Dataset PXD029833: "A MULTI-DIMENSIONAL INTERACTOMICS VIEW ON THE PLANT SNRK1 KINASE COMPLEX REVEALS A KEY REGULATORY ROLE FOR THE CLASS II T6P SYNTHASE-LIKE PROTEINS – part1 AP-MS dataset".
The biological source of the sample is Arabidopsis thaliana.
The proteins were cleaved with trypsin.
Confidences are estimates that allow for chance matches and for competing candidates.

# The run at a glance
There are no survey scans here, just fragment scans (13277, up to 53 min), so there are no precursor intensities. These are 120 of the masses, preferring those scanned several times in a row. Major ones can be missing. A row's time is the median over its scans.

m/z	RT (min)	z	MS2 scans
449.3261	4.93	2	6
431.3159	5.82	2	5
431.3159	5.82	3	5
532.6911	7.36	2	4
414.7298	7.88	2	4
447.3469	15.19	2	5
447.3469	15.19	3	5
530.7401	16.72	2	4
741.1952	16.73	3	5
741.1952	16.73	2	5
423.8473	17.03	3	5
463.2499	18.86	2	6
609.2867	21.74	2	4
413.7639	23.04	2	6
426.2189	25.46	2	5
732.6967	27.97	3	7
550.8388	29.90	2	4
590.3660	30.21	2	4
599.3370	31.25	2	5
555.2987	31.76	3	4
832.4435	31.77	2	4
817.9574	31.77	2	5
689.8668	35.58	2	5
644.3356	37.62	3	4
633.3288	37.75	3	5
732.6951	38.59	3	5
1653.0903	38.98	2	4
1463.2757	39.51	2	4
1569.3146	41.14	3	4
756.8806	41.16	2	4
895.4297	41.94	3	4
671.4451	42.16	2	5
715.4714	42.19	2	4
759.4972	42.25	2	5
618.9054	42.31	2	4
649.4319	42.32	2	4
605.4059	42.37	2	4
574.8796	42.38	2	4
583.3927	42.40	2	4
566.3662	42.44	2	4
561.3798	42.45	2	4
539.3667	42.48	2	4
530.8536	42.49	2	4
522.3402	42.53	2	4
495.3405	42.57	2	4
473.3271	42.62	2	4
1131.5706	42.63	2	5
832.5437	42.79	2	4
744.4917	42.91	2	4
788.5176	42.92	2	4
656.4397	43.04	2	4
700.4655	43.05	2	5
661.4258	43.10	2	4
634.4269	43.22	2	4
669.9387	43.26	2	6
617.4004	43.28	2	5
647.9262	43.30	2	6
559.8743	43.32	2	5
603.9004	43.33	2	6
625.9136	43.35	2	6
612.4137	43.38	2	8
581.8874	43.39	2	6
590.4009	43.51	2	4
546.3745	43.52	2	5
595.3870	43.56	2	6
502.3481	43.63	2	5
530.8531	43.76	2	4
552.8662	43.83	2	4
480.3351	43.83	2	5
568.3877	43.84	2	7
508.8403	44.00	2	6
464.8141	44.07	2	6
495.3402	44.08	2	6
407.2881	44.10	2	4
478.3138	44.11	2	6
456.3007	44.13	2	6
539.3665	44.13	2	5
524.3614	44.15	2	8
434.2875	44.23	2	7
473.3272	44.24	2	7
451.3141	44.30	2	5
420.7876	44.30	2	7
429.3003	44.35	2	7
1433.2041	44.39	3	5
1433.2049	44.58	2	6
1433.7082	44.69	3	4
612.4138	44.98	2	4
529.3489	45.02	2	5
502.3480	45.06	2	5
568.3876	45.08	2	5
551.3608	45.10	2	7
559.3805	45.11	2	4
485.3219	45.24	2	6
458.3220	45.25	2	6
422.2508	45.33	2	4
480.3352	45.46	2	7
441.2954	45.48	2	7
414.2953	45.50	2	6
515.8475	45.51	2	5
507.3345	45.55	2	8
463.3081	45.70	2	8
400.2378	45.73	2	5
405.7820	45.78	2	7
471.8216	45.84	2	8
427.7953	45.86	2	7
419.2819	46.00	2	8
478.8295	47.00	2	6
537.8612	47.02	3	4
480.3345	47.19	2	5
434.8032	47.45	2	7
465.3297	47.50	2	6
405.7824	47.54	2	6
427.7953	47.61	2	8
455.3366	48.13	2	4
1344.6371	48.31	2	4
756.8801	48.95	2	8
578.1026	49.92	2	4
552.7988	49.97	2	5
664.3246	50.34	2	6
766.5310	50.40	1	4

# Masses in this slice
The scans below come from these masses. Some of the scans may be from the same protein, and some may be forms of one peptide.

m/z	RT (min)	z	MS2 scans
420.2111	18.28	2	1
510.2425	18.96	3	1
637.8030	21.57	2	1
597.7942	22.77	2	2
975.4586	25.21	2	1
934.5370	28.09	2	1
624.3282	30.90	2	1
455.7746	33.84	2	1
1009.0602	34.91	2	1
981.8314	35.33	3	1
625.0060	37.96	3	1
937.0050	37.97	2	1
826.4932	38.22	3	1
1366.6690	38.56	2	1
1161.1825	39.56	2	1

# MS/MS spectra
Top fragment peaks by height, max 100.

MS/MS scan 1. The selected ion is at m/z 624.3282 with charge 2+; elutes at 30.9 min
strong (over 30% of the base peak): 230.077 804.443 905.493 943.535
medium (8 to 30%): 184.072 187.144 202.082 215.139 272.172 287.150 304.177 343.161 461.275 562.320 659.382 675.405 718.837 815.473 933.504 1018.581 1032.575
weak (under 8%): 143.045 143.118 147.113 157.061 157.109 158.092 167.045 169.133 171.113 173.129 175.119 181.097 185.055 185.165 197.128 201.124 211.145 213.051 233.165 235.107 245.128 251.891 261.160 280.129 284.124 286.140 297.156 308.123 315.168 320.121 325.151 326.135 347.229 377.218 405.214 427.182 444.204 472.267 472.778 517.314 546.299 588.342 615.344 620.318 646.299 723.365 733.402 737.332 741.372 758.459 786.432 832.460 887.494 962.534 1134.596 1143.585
Matched peaks: 147.113 -> y1+ +K, 347.229 -> y3+ +SL, 461.275 -> y4+ +N, 562.320 -> y5+ +T, 675.405 -> y6+ +L, 804.443 -> y7+ +E, 905.493 -> y8+ +T, 1018.581 -> y9+ +I, 230.077 -> b2+ +ND, 343.161 -> b3+ +I, 444.204 -> b4+ +T, 786.432 -> y7-H2O+, 887.494 -> y8-H2O+, 213.051 -> b2-NH3+, 325.151 -> b3-H2O+, 326.135 -> b3-NH3+, 427.182 -> b4-NH3+, 202.082 -> a2+, 315.168 -> a3+, 173.129 -> internal-SL-CO, 187.144 -> internal-IT-CO, 197.128 -> internal-IT-H2O, 201.124 -> internal-SL, 215.139 -> internal-IT
Putative peptide: NDITELTNSLK, probability 99%

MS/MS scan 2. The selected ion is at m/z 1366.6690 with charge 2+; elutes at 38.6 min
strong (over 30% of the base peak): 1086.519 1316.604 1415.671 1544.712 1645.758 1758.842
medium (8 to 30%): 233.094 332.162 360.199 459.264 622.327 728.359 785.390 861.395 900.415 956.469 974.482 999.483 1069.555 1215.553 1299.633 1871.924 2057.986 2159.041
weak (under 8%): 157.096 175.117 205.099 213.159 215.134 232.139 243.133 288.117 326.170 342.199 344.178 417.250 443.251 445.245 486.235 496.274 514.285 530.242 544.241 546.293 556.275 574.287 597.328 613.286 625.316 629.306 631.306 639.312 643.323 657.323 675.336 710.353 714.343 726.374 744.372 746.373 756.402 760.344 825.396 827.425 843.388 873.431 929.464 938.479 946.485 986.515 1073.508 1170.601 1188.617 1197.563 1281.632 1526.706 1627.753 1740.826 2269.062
Matched peaks: 175.117 -> y1+ +R, 232.139 -> y2+ +G, 360.199 -> y3+ +Q, 459.264 -> y4+ +V, 622.327 -> y5+ +Y, 785.390 -> y6+ +Y, 900.415 -> y7+ +D, 999.483 -> y8+ +V, 1086.519 -> y9+ +S, 1215.553 -> y10+ +E, 1316.604 -> y11+ +T, 1415.671 -> y12+ +V, 1544.712 -> y13+ +E, 1645.758 -> y14+ +T, 1758.842 -> y15+ +L, 1871.924 -> y16+ +L, 2057.986 -> y18+ +AD, 2159.041 -> y19+ +T, 233.094 -> b2+ +TM, 332.162 -> b3+ +V, 445.245 -> b4+ +L, 574.287 -> b5+ +E, 675.336 -> b6+ +T, 746.373 -> b7+ +A, 861.395 -> b8+ +D, 974.482 -> b9+ +L, 1188.617 -> b11+ +LT, 1526.706 -> y13-H2O+, 1627.753 -> y14-H2O+, 1740.826 -> y15-H2O+, 556.275 -> b5-H2O+, 657.323 -> b6-H2O+, 728.359 -> b7-H2O+, 843.388 -> b8-H2O+, 956.469 -> b9-H2O+, 1069.555 -> b10-H2O+, 1170.601 -> b11-H2O+, 1299.633 -> b12-H2O+, 205.099 -> a2+, 417.250 -> a4+, 546.293 -> a5+, 946.485 -> a9+, 213.159 -> internal-VL, 243.133 -> internal-LE, 288.117 -> internal-TAD, 326.170 -> internal-LET-H2O, 342.199 -> internal-VLE, 344.178 -> internal-LET
Putative peptide: TMVLETADLLTEVTESVDYYVQGR, probability 99%

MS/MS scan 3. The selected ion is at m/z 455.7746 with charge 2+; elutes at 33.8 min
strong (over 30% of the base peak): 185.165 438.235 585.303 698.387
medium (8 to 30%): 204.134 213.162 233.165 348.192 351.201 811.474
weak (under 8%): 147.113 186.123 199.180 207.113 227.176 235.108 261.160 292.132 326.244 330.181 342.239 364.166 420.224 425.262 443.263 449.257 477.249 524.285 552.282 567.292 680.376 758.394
Matched peaks: 147.113 -> y1+ +K, 204.134 -> y2+ +G, 351.201 -> y3+ +F, 438.235 -> y4+ +S, 585.303 -> y5+ +F, 698.387 -> y6+ +L, 811.474 -> y7+ +L, 213.162 -> b2+ +VL, 326.244 -> b3+ +L, 186.123 -> y2-H2O+, 420.224 -> y4-H2O+, 567.292 -> y5-H2O+, 680.376 -> y6-H2O+, 185.165 -> a2+, 199.180 -> internal-LL-CO, 207.113 -> internal-FS-CO, 227.176 -> internal-LL, 233.165 -> internal-LF-CO, 235.108 -> internal-FS, 261.160 -> internal-LF, 292.132 -> internal-SFG, 330.181 -> internal-LFS-H2O, 348.192 -> internal-LFS
Putative peptide: VLLFSFGK, probability 99%

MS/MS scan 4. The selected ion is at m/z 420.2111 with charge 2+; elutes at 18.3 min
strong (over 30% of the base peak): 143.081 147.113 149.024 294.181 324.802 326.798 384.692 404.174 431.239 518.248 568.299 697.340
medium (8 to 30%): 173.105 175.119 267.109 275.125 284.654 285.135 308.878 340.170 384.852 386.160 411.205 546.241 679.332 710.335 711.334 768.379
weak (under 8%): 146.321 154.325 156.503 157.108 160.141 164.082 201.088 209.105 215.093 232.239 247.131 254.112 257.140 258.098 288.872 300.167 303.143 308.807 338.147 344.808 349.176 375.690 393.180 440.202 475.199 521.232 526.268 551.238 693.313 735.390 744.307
Matched peaks: 147.113 -> y1+ +K, 294.181 -> y2+ +F, 431.239 -> y3+ +H, 568.299 -> y4+ +H, 284.654 -> y4++, 697.340 -> y5+ +E, 349.176 -> y5++, 768.379 -> y6+ +A, 384.692 -> y6++, 143.081 -> b2+ +AA, 546.241 -> b5+ +EHH, 693.313 -> b6+ +F, 679.332 -> y5-H2O+, 340.170 -> y5-H2O++, 375.690 -> y6-H2O++, 254.112 -> b3-H2O+, 518.248 -> a5+, 411.205 -> precursor-H2O++, 201.088 -> internal-AE, 247.131 -> internal-HH-CO, 257.140 -> internal-HF-CO, 267.109 -> internal-EH, 275.125 -> internal-HH, 285.135 -> internal-HF, 338.147 -> internal-AEH, 551.238 -> internal-EHHF
Putative peptide: AAEHHFK, probability 99%

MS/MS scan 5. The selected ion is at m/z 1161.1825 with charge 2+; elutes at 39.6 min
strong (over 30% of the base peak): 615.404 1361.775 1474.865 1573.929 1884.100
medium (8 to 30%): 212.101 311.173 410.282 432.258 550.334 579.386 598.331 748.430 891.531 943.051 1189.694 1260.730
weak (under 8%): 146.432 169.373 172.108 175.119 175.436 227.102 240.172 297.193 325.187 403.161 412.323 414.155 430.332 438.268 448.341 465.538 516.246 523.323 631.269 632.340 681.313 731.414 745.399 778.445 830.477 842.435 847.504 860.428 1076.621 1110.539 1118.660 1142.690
Matched peaks: 175.119 -> y1+ +R, 550.334 -> y4+ +YIV, 778.445 -> y6+ +EV, 891.531 -> y7+ +L, 1118.660 -> y9+ +NI, 1189.694 -> y10+ +A, 1260.730 -> y11+ +A, 1361.775 -> y12+ +T, 1474.865 -> y13+ +I, 1573.929 -> y14+ +V, 1884.100 -> y17+ +PNV, 325.187 -> b4+, 438.268 -> b5+ +L, 748.430 -> b8+ +PNV, 847.504 -> b9+ +V, 632.340 -> b7-NH3+, 731.414 -> b8-NH3+, 830.477 -> b9-NH3+, 297.193 -> a4+, 212.101 -> internal-PN, 311.173 -> internal-PNV, 523.323 -> internal-PNVVI
Putative peptide: GIGPLPNVVITAANILEVYIVR, probability 99%

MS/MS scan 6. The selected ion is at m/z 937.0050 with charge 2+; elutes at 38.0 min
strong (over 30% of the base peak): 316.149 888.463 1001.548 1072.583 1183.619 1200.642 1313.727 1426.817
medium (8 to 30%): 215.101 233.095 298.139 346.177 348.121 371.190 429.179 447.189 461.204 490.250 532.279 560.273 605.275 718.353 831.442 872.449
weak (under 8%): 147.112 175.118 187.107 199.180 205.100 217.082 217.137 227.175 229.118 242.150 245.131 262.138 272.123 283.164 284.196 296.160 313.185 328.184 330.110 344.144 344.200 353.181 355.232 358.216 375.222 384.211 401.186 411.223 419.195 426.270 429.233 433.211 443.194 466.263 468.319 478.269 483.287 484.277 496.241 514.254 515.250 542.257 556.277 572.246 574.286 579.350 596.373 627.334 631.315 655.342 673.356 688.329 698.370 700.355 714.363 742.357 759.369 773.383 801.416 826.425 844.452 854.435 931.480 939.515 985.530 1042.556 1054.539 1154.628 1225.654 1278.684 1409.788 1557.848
Matched peaks: 147.112 -> y1+ +K, 262.138 -> y2+ +D, 375.222 -> y3+ +L, 490.250 -> y4+ +D, 605.275 -> y5+ +D, 718.353 -> y6+ +L, 831.442 -> y7+ +L, 888.463 -> y8+ +G, 1001.548 -> y9+ +I, 1072.583 -> y10+ +A, 1200.642 -> y11+ +Q, 1313.727 -> y12+ +I, 1426.817 -> y13+ +I, 1557.848 -> y14+ +M, 215.101 -> b2+ +VD, 316.149 -> b3+ +T, 447.189 -> b4+ +M, 560.273 -> b5+ +I, 673.356 -> b6+ +I, 801.416 -> b7+ +Q, 872.449 -> b8+ +A, 985.530 -> b9+ +I, 1042.556 -> b10+ +G, 700.355 -> y6-H2O+, 1183.619 -> y11-NH3+, 1409.788 -> y13-NH3+, 298.139 -> b3-H2O+, 429.179 -> b4-H2O+, 542.257 -> b5-H2O+, 655.342 -> b6-H2O+, 854.435 -> b8-H2O+, 187.107 -> a2+, 419.195 -> a4+, 532.279 -> a5+, 844.452 -> a8+, 199.180 -> internal-II-CO, 205.100 -> internal-TM-CO, 217.082 -> internal-DT, 217.137 -> internal-MI-CO, 227.175 -> internal-II, 229.118 -> internal-LD, 233.095 -> internal-TM, 242.150 -> internal-IQ, 245.131 -> internal-MI, 284.196 -> internal-IGL, 313.185 -> internal-IQA, 330.110 -> internal-DTM-H2O, 344.144 -> internal-LDD, 346.177 -> internal-TMI, 348.121 -> internal-DTM, 355.232 -> internal-IIQ, 358.216 -> internal-MII, 426.270 -> internal-IIQA, 461.204 -> internal-DTMI
Putative peptide: VDTMIIQAIGLLDDLDK, probability 99%

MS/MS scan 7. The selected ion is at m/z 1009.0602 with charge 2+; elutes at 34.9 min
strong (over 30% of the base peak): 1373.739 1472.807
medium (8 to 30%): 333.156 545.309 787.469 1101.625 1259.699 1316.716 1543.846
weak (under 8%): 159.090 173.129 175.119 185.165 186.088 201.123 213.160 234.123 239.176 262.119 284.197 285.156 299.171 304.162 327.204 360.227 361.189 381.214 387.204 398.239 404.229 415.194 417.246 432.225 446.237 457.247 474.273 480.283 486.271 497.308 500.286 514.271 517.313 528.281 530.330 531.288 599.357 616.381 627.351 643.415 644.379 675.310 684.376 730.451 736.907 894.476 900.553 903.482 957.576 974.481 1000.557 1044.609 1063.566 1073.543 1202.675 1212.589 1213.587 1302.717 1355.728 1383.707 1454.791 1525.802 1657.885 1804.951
Matched peaks: 175.119 -> y1+ +R, 304.162 -> y2+ +E, 417.246 -> y3+ +L, 530.330 -> y4+ +L, 643.415 -> y5+ +L, 730.451 -> y6+ +S, 787.469 -> y7+ +G, 900.553 -> y8+ +L, 957.576 -> y9+ +G, 1044.609 -> y10+ +S, 1101.625 -> y11+ +G, 1202.675 -> y12+ +T, 1259.699 -> y13+ +G, 1316.716 -> y14+ +G, 1373.739 -> y15+ +G, 1472.807 -> y16+ +V, 736.907 -> y16++, 1543.846 -> y17+ +A, 1657.885 -> y18+ +N, 1804.951 -> y19+ +F, 213.160 -> b2+ +LV, 360.227 -> b3+ +F, 474.273 -> b4+ +N, 545.309 -> b5+ +A, 644.379 -> b6+ +V, 1355.728 -> y15-H2O+, 1454.791 -> y16-H2O+, 894.476 -> y19-NH3++, 457.247 -> b4-NH3+, 528.281 -> b5-NH3+, 627.351 -> b6-NH3+, 684.376 -> b7-NH3+, 185.165 -> a2+, 517.313 -> a5+, 616.381 -> a6+, 173.129 -> internal-SL-CO, 186.088 -> internal-NA, 201.123 -> internal-SL, 234.123 -> internal-FN-CO, 262.119 -> internal-FN, 285.156 -> internal-NAV, 333.156 -> internal-FNA, 361.189 -> internal-VFN, 432.225 -> internal-VFNA
Putative peptide: LVFNAVGGGTGSGLGSLLLER, probability 99%

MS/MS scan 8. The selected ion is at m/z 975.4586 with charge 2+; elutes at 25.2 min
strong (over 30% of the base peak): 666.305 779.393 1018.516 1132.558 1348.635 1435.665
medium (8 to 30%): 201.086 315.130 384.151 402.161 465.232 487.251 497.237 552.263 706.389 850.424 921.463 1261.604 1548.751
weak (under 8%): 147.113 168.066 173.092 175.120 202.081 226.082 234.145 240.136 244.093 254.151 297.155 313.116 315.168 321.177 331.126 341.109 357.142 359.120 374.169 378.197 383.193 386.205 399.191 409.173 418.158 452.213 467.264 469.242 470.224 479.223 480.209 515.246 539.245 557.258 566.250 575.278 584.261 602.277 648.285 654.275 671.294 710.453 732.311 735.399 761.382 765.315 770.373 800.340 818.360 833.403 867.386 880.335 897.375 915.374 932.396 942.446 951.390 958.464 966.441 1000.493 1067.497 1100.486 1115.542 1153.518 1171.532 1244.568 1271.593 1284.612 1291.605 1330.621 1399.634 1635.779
Matched peaks: 147.113 -> y1+ +K, 234.145 -> y2+ +S, 321.177 -> y3+ +S, 378.197 -> y4+ +G, 465.232 -> y5+ +S, 552.263 -> y6+ +S, 666.305 -> y7+ +N, 779.393 -> y8+ +L, 850.424 -> y9+ +A, 921.463 -> y10+ +A, 1018.516 -> y11+ +P, 1132.558 -> y12+ +N, 1261.604 -> y13+ +E, 1348.635 -> y14+ +S, 1435.665 -> y15+ +S, 1548.751 -> y16+ +L, 1635.779 -> y17+ +S, 201.086 -> b2+ +AE, 315.130 -> b3+ +N, 402.161 -> b4+ +S, 515.246 -> b5+ +L, 602.277 -> b6+ +S, 818.360 -> b8+ +SE, 932.396 -> b9+ +N, 1100.486 -> b11+ +PA, 1171.532 -> b12+ +A, 1284.612 -> b13+ +L, 761.382 -> y8-H2O+, 833.403 -> y9-NH3+, 1115.542 -> y12-NH3+, 1244.568 -> y13-NH3+, 1330.621 -> y14-H2O+, 384.151 -> b4-H2O+, 497.237 -> b5-H2O+, 671.294 -> b7-H2O+, 800.340 -> b8-H2O+, 915.374 -> b9-NH3+, 1153.518 -> b12-H2O+, 173.092 -> a2+, 374.169 -> a4+, 487.251 -> a5+, 202.081 -> internal-NS, 226.082 -> internal-EN-H2O, 240.136 -> internal-PAA, 244.093 -> internal-EN, 297.155 -> internal-NSL-H2O, 313.116 -> internal-ENS-H2O, 315.168 -> internal-NSL, 331.126 -> internal-ENS, 386.205 -> internal-ALNS, 418.158 -> internal-SSEN, 467.264 -> internal-PAALN
Putative peptide: AENSLSSENPAALNSSGSSK, probability 99%

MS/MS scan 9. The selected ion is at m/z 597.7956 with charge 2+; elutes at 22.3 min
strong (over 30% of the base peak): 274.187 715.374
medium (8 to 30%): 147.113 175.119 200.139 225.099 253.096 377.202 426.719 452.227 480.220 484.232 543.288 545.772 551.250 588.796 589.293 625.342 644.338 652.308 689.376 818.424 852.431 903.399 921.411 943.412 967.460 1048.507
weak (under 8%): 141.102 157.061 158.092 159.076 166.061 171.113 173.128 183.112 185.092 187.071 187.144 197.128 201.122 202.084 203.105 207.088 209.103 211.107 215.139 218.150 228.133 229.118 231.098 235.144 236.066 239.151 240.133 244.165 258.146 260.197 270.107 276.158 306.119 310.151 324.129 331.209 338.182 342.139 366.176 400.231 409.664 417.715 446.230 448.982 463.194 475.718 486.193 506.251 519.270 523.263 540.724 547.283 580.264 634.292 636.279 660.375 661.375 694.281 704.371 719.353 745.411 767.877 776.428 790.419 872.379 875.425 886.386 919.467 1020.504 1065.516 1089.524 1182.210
Matched peaks: 175.119 -> y1+ +R, 274.187 -> y2+ +V, 446.230 -> y4+ +GD, 543.288 -> y5+ +P, 644.338 -> y6+ +T, 715.374 -> y7+ +A, 852.431 -> y8+ +H, 426.719 -> y8++, 967.460 -> y9+ +D, 484.232 -> y9++, 228.133 -> b2+ +NL, 480.220 -> b4+ +DH, 551.250 -> b5+ +A, 652.308 -> b6+ +T, 921.411 -> b9+ +PGD, 158.092 -> y1-NH3+, 417.715 -> y8-H2O++, 475.718 -> y9-NH3++, 211.107 -> b2-NH3+, 463.194 -> b4-NH3+, 634.292 -> b6-H2O+, 366.176 -> b7-H2O++, 903.399 -> b9-H2O+, 200.139 -> a2+, 452.227 -> a4+, 523.263 -> a5+, 588.796 -> precursor-H2O++, 201.122 -> internal-LD-CO, 209.103 -> internal-HA, 229.118 -> internal-LD, 270.107 -> internal-PGD, 310.151 -> internal-HAT, 324.129 -> internal-DHA, 589.293 -> precursor-H2O++ isotope
Putative peptide: NLDHATPGDVR, probability 99%

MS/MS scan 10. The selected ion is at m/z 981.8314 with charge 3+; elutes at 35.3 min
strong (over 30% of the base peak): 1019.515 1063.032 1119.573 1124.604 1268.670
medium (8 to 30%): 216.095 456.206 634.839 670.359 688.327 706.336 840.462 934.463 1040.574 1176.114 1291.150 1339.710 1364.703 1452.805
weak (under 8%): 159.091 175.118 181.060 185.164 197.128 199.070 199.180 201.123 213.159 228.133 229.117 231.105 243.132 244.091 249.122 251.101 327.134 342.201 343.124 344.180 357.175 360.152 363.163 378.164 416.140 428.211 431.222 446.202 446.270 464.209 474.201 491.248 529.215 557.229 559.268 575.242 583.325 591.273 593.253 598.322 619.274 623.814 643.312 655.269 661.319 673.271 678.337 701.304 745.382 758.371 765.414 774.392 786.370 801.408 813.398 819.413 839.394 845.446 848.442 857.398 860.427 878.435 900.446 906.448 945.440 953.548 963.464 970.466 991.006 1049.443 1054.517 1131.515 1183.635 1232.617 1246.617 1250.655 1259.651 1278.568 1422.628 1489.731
Matched peaks: 175.118 -> y1+ +R, 446.270 -> y4+ +SLA, 583.325 -> y5+ +H, 670.359 -> y6+ +S, 840.462 -> y8+ +GL, 953.548 -> y9+ +L, 1040.574 -> y10+ +S, 1268.670 -> y12+ +PM, 634.839 -> y12++, 1339.710 -> y13+ +A, 1452.805 -> y14+ +L, 848.442 -> y16++ +QD, 934.463 -> y18++ +GD, 991.006 -> y19++ +L, 1019.515 -> y20++ +G, 1063.032 -> y21++ +S, 1119.573 -> y22++ +I, 1176.114 -> y23++ +L, 1291.150 -> y25++ +TE, 1364.703 -> y26++ +F, 216.095 -> b2+ +SQ, 363.163 -> b3+ +F, 464.209 -> b4+ +T, 593.253 -> b5+ +E, 706.336 -> b6+ +L, 819.413 -> b7+ +I, 906.448 -> b8+ +S, 963.464 -> b9+ +G, 1250.655 -> y12-H2O+, 1054.517 -> y21-NH3++, 199.070 -> b2-NH3+, 446.202 -> b4-H2O+, 575.242 -> b5-H2O+, 688.327 -> b6-H2O+, 801.408 -> b7-H2O+, 678.337 -> a6+, 201.123 -> internal-IS, 228.133 -> internal-GLG, 229.117 -> internal-DL, 243.132 -> internal-EL, 244.091 -> internal-DQ, 249.122 -> internal-FT, 344.180 -> internal-TEL, 357.175 -> internal-QDL, 360.152 -> internal-FTE-H2O, 378.164 -> internal-FTE, 416.140 -> internal-GDQD, 428.211 -> internal-QDLA, 491.248 -> internal-FTEL
Putative peptide: SQFTELISGLGDQDLAPMSLGLSHSLAR, probability 99%

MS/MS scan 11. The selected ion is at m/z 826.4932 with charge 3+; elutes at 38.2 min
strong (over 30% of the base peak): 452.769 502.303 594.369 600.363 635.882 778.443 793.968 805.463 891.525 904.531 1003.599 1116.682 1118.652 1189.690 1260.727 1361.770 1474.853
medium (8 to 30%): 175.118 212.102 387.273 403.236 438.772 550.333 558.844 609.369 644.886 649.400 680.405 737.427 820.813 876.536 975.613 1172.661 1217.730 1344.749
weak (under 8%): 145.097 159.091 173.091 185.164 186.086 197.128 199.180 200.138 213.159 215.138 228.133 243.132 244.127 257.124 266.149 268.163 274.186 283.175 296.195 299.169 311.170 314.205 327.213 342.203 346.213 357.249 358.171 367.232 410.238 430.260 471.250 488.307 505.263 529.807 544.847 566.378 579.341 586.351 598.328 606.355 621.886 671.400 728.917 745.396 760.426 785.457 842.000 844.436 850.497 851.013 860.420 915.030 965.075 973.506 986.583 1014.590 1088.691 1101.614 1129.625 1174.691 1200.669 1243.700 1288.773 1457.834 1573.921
Against scan 5, this peptide measures about 156.11 Da heavier. The peaks in common include scan 5's y6+, y7+, y9+, y10+, y11+, y12+, y13+ and y14+. Moved by the same mass: scan 5's b5+ to 594.369 (b6+ here), b8+ to 904.531 (b9+ here), b9+ to 1003.599 (b10+ here).
Matched peaks: 175.118 -> y1+ +R, 274.186 -> y2+ +V, 387.273 -> y3+ +I, 550.333 -> y4+ +Y, 649.400 -> y5+ +V, 778.443 -> y6+ +E, 891.525 -> y7+ +L, 1118.652 -> y9+ +NI, 1189.690 -> y10+ +A, 1260.727 -> y11+ +A, 1361.770 -> y12+ +T, 1474.853 -> y13+ +I, 1573.921 -> y14+ +V, 327.213 -> b3+ +RGI, 594.369 -> b6+ +GPL, 346.213 -> b7++ +P, 805.463 -> b8+ +N, 403.236 -> b8++, 904.531 -> b9+ +V, 452.769 -> b9++, 1003.599 -> b10+ +V, 502.303 -> b10++, 1116.682 -> b11+ +I, 558.844 -> b11++, 1217.730 -> b12+ +T, 609.369 -> b12++, 1288.773 -> b13+ +A, 644.886 -> b13++, 680.405 -> b14++ +A, 737.427 -> b15++ +N, 793.968 -> b16++ +I, 915.030 -> b18++ +LE, 760.426 -> y6-H2O+, 1101.614 -> y9-NH3+, 1172.661 -> y10-NH3+, 1243.700 -> y11-NH3+, 1344.749 -> y12-NH3+, 1457.834 -> y13-NH3+, 600.363 -> b12-H2O++, 635.882 -> b13-H2O++, 671.400 -> b14-H2O++, 728.917 -> b15-NH3++, 785.457 -> b16-NH3++, 842.000 -> b17-NH3++, 566.378 -> a6+, 876.536 -> a9+, 1088.691 -> a11+, 820.813 -> precursor-NH3+++, 145.097 -> internal-TA-CO, 173.091 -> internal-TA, 185.164 -> internal-VI-CO, 186.086 -> internal-AN, 197.128 -> internal-IT-H2O, 200.138 -> internal-NI-CO, 212.102 -> internal-PN, 213.159 -> internal-VI, 215.138 -> internal-IT, 228.133 -> internal-NI, 243.132 -> internal-LE, 244.127 -> internal-TAA, 257.124 -> internal-AAN, 268.163 -> internal-IGP, 296.195 -> internal-VIT-H2O, 299.169 -> internal-ANI, 311.170 -> internal-PNV, 314.205 -> internal-VIT, 342.203 -> internal-LEV, 358.171 -> internal-TAAN, 410.238 -> internal-PNVV, 505.263 -> internal-LEVY
Putative peptide: RGIGPLPNVVITAANILEVYIVR, probability 99%

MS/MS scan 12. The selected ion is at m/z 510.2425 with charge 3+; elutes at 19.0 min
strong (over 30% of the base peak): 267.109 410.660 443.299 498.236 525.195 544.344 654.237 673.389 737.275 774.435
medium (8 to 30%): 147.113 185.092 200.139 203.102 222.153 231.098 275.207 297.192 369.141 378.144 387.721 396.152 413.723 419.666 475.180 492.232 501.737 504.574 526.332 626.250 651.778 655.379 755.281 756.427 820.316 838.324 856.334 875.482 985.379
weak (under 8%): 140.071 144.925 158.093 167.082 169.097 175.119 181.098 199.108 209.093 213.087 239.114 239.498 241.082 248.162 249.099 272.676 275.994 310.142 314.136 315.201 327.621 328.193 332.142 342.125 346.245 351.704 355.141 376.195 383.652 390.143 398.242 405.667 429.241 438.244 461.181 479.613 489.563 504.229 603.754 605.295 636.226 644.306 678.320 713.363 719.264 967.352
Matched peaks: 147.113 -> y1+ +K, 275.207 -> y2+ +K, 346.245 -> y3+ +A, 443.299 -> y4+ +P, 222.153 -> y4++, 544.344 -> y5+ +T, 272.676 -> y5++, 673.389 -> y6+ +E, 774.435 -> y7+ +T, 387.721 -> y7++, 875.482 -> y8+ +T, 438.244 -> y8++, 267.109 -> b2+ +HE, 396.152 -> b3+ +E, 525.195 -> b4+ +E, 654.237 -> b5+ +E, 327.621 -> b5++, 755.281 -> b6+ +T, 378.144 -> b6++, 856.334 -> b7+ +T, 985.379 -> b8+ +E, 526.332 -> y5-H2O+, 655.379 -> y6-H2O+, 328.193 -> y6-H2O++, 756.427 -> y7-H2O+, 429.241 -> y8-H2O++, 249.099 -> b2-H2O+, 636.226 -> b5-H2O+, 737.275 -> b6-H2O+, 369.141 -> b6-H2O++, 838.324 -> b7-H2O+, 419.666 -> b7-H2O++, 967.352 -> b8-H2O+, 239.114 -> a2+, 169.097 -> internal-PA, 181.098 -> internal-TP-H2O, 185.092 -> internal-TT-H2O, 199.108 -> internal-TP, 200.139 -> internal-AK, 203.102 -> internal-TT, 213.087 -> internal-ET-H2O, 231.098 -> internal-ET, 297.192 -> internal-PAK, 398.242 -> internal-TPAK
Putative peptide: HEEEETTETPAKK, probability 99%

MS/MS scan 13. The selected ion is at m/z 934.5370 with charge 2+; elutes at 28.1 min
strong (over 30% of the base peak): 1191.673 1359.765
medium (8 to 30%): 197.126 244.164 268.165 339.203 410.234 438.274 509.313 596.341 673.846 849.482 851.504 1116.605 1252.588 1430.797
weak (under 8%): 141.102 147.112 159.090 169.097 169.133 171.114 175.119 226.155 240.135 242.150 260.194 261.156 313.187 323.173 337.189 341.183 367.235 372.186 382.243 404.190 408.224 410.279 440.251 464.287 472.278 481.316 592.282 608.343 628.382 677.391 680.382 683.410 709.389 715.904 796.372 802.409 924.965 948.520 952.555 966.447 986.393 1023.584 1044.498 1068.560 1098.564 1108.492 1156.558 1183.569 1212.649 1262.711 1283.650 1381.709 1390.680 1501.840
Matched peaks: 147.112 -> y1+ +K, 244.164 -> y2+ +P, 683.410 -> y7+, 851.504 -> y9+ +PA, 952.555 -> y10+ +T, 1023.584 -> y11+ +A, 1191.673 -> y13+ +PA, 596.341 -> y13++, 1262.711 -> y14+ +A, 1359.765 -> y15+ +P, 680.382 -> y15++, 1430.797 -> y16+ +A, 715.904 -> y16++, 1501.840 -> y17+ +A, 849.482 -> y19++ +PV, 171.114 -> b2+ +VA, 268.165 -> b3+ +P, 367.235 -> b4+ +V, 438.274 -> b5+ +A, 509.313 -> b6+ +A, 677.391 -> b8+ +PA, 226.155 -> y2-H2O+, 410.279 -> a5+, 481.316 -> a6+, 141.102 -> internal-AP-CO, 169.097 -> internal-AP, 240.135 -> internal-AAP, 242.150 -> internal-VAA, 337.189 -> internal-APAP, 339.203 -> internal-APVA, 341.183 -> internal-PAAT, 408.224 -> internal-PAPAA, 440.251 -> internal-PTAAV
Putative peptide: VAPVAAPAPAATPAPTAAVPK, probability 99%

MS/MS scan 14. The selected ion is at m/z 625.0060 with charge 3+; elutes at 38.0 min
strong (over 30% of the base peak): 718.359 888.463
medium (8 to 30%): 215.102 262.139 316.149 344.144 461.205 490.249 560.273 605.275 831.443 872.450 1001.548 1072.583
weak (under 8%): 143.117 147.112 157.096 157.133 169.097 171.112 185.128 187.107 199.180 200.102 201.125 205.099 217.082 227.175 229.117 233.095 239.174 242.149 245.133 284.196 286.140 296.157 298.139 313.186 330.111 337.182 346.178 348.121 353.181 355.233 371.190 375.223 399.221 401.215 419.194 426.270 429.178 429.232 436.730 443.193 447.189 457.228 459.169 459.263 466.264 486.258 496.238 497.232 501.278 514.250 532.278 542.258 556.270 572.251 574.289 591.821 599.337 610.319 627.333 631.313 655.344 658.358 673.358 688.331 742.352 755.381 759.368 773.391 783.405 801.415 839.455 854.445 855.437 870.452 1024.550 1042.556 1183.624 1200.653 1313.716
The same neutral mass as scan 6, in a different charge state and at about the same time. The peaks in common include that scan's y5+, y6+, y7+, y8+, y9+, y10+, y11+ and y12+.
Matched peaks: 147.112 -> y1+ +K, 262.139 -> y2+ +D, 375.223 -> y3+ +L, 490.249 -> y4+ +D, 605.275 -> y5+ +D, 718.359 -> y6+ +L, 831.443 -> y7+ +L, 888.463 -> y8+ +G, 1001.548 -> y9+ +I, 501.278 -> y9++, 1072.583 -> y10+ +A, 1200.653 -> y11+ +Q, 1313.716 -> y12+ +I, 215.102 -> b2+ +VD, 316.149 -> b3+ +T, 447.189 -> b4+ +M, 560.273 -> b5+ +I, 673.358 -> b6+ +I, 801.415 -> b7+ +Q, 872.450 -> b8+ +A, 1042.556 -> b10+ +IG, 870.452 -> y8-H2O+, 1183.624 -> y11-NH3+, 591.821 -> y11-H2O++, 298.139 -> b3-H2O+, 429.178 -> b4-H2O+, 542.258 -> b5-H2O+, 655.344 -> b6-H2O+, 783.405 -> b7-H2O+, 854.445 -> b8-H2O+, 1024.550 -> b10-H2O+, 187.107 -> a2+, 419.194 -> a4+, 532.278 -> a5+, 143.117 -> internal-IG-CO, 157.133 -> internal-AI-CO, 171.112 -> internal-IG, 185.128 -> internal-AI, 199.180 -> internal-II-CO, 200.102 -> internal-QA, 201.125 -> internal-LD-CO, 205.099 -> internal-TM-CO, 217.082 -> internal-DT, 227.175 -> internal-II, 229.117 -> internal-LD, 233.095 -> internal-TM, 242.149 -> internal-IQ, 245.133 -> internal-MI, 284.196 -> internal-IGL, 313.186 -> internal-IQA, 330.111 -> internal-DTM-H2O, 344.144 -> internal-LDD, 346.178 -> internal-TMI, 348.121 -> internal-DTM, 355.233 -> internal-IIQ, 399.221 -> internal-GLLD, 426.270 -> internal-IIQA, 457.228 -> internal-LLDD, 459.169 -> internal-DDLD, 459.263 -> internal-TMII, 461.205 -> internal-DTMI
Putative peptide: VDTMIIQAIGLLDDLDK, probability 99%

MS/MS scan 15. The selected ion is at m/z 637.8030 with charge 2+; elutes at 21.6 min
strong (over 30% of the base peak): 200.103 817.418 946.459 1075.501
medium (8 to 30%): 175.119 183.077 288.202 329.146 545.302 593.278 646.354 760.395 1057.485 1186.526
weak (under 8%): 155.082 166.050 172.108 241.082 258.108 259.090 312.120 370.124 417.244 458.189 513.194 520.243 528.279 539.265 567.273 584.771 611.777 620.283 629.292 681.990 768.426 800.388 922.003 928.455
Matched peaks: 175.119 -> y1+ +R, 288.202 -> y2+ +L, 417.244 -> y3+ +E, 545.302 -> y4+ +Q, 646.354 -> y5+ +T, 760.395 -> y6+ +N, 817.418 -> y7+ +G, 946.459 -> y8+ +E, 1075.501 -> y9+ +E, 200.103 -> b2+ +AQ, 329.146 -> b3+ +E, 458.189 -> b4+ +E, 528.279 -> y4-NH3+, 800.388 -> y7-NH3+, 928.455 -> y8-H2O+, 1057.485 -> y9-H2O+, 1186.526 -> y10-NH3+, 593.278 -> y10-H2O++, 183.077 -> b2-NH3+, 312.120 -> b3-NH3+, 172.108 -> a2+, 629.292 -> precursor-NH3++, 241.082 -> internal-EE-H2O, 258.108 -> internal-QE, 259.090 -> internal-EE
Putative peptide: AQEEGNTQELR, probability 99%

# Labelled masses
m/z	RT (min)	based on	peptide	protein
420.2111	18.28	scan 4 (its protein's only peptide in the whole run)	AAEHHFK	RPS2 (rests on one peptide)
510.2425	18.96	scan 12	HEEEETTETPAKK	NOP5-2
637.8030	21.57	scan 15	AQEEGNTQELR	CPSF160
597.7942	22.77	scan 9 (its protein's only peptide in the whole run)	NLDHATPGDVR	SMC3 (rests on one peptide)
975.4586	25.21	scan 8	AENSLSSENPAALNSSGSSK	CPSF160
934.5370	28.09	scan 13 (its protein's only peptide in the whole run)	VAPVAAPAPAATPAPTAAVPK	RPL19A (rests on one peptide)
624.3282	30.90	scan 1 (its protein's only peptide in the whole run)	NDITELTNSLK	KRR-R motif-containing protein 1 (A0A7G2F802) (rests on one peptide)
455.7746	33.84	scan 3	VLLFSFGK	CPSF160
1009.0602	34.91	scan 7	LVFNAVGGGTGSGLGSLLLER	TUBA2 (or a close relative)
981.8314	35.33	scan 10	SQFTELISGLGDQDLAPMSLGLSHSLAR	NOP5-2
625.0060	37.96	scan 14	VDTMIIQAIGLLDDLDK	NOP5-2 (or a close relative)
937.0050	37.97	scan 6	VDTMIIQAIGLLDDLDK	NOP5-2 (or a close relative)
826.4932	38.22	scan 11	RGIGPLPNVVITAANILEVYIVR	CPSF160
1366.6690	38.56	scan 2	TMVLETADLLTEVTESVDYYVQGR	CPSF160
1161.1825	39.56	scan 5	GIGPLPNVVITAANILEVYIVR	CPSF160

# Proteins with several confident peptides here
- Scans 2, 3, 5, 8, 11 and 15: 6 peptides of Cleavage and polyadenylation specificity factor subunit 1 (CPSF160, Q9FGR0). These scans cover residues 52-85, 615-638, 887-906 and 1149-1156 of its 1442 residues.
- Scans 6, 10, 12 and 14: 3 peptides of Probable nucleolar protein 5-2 (NOP5-2, Q9MAB3). These scans cover residues 120-147, 157-173 and 509-521 of its 533 residues. 1 of the peptides could also come from a close relative.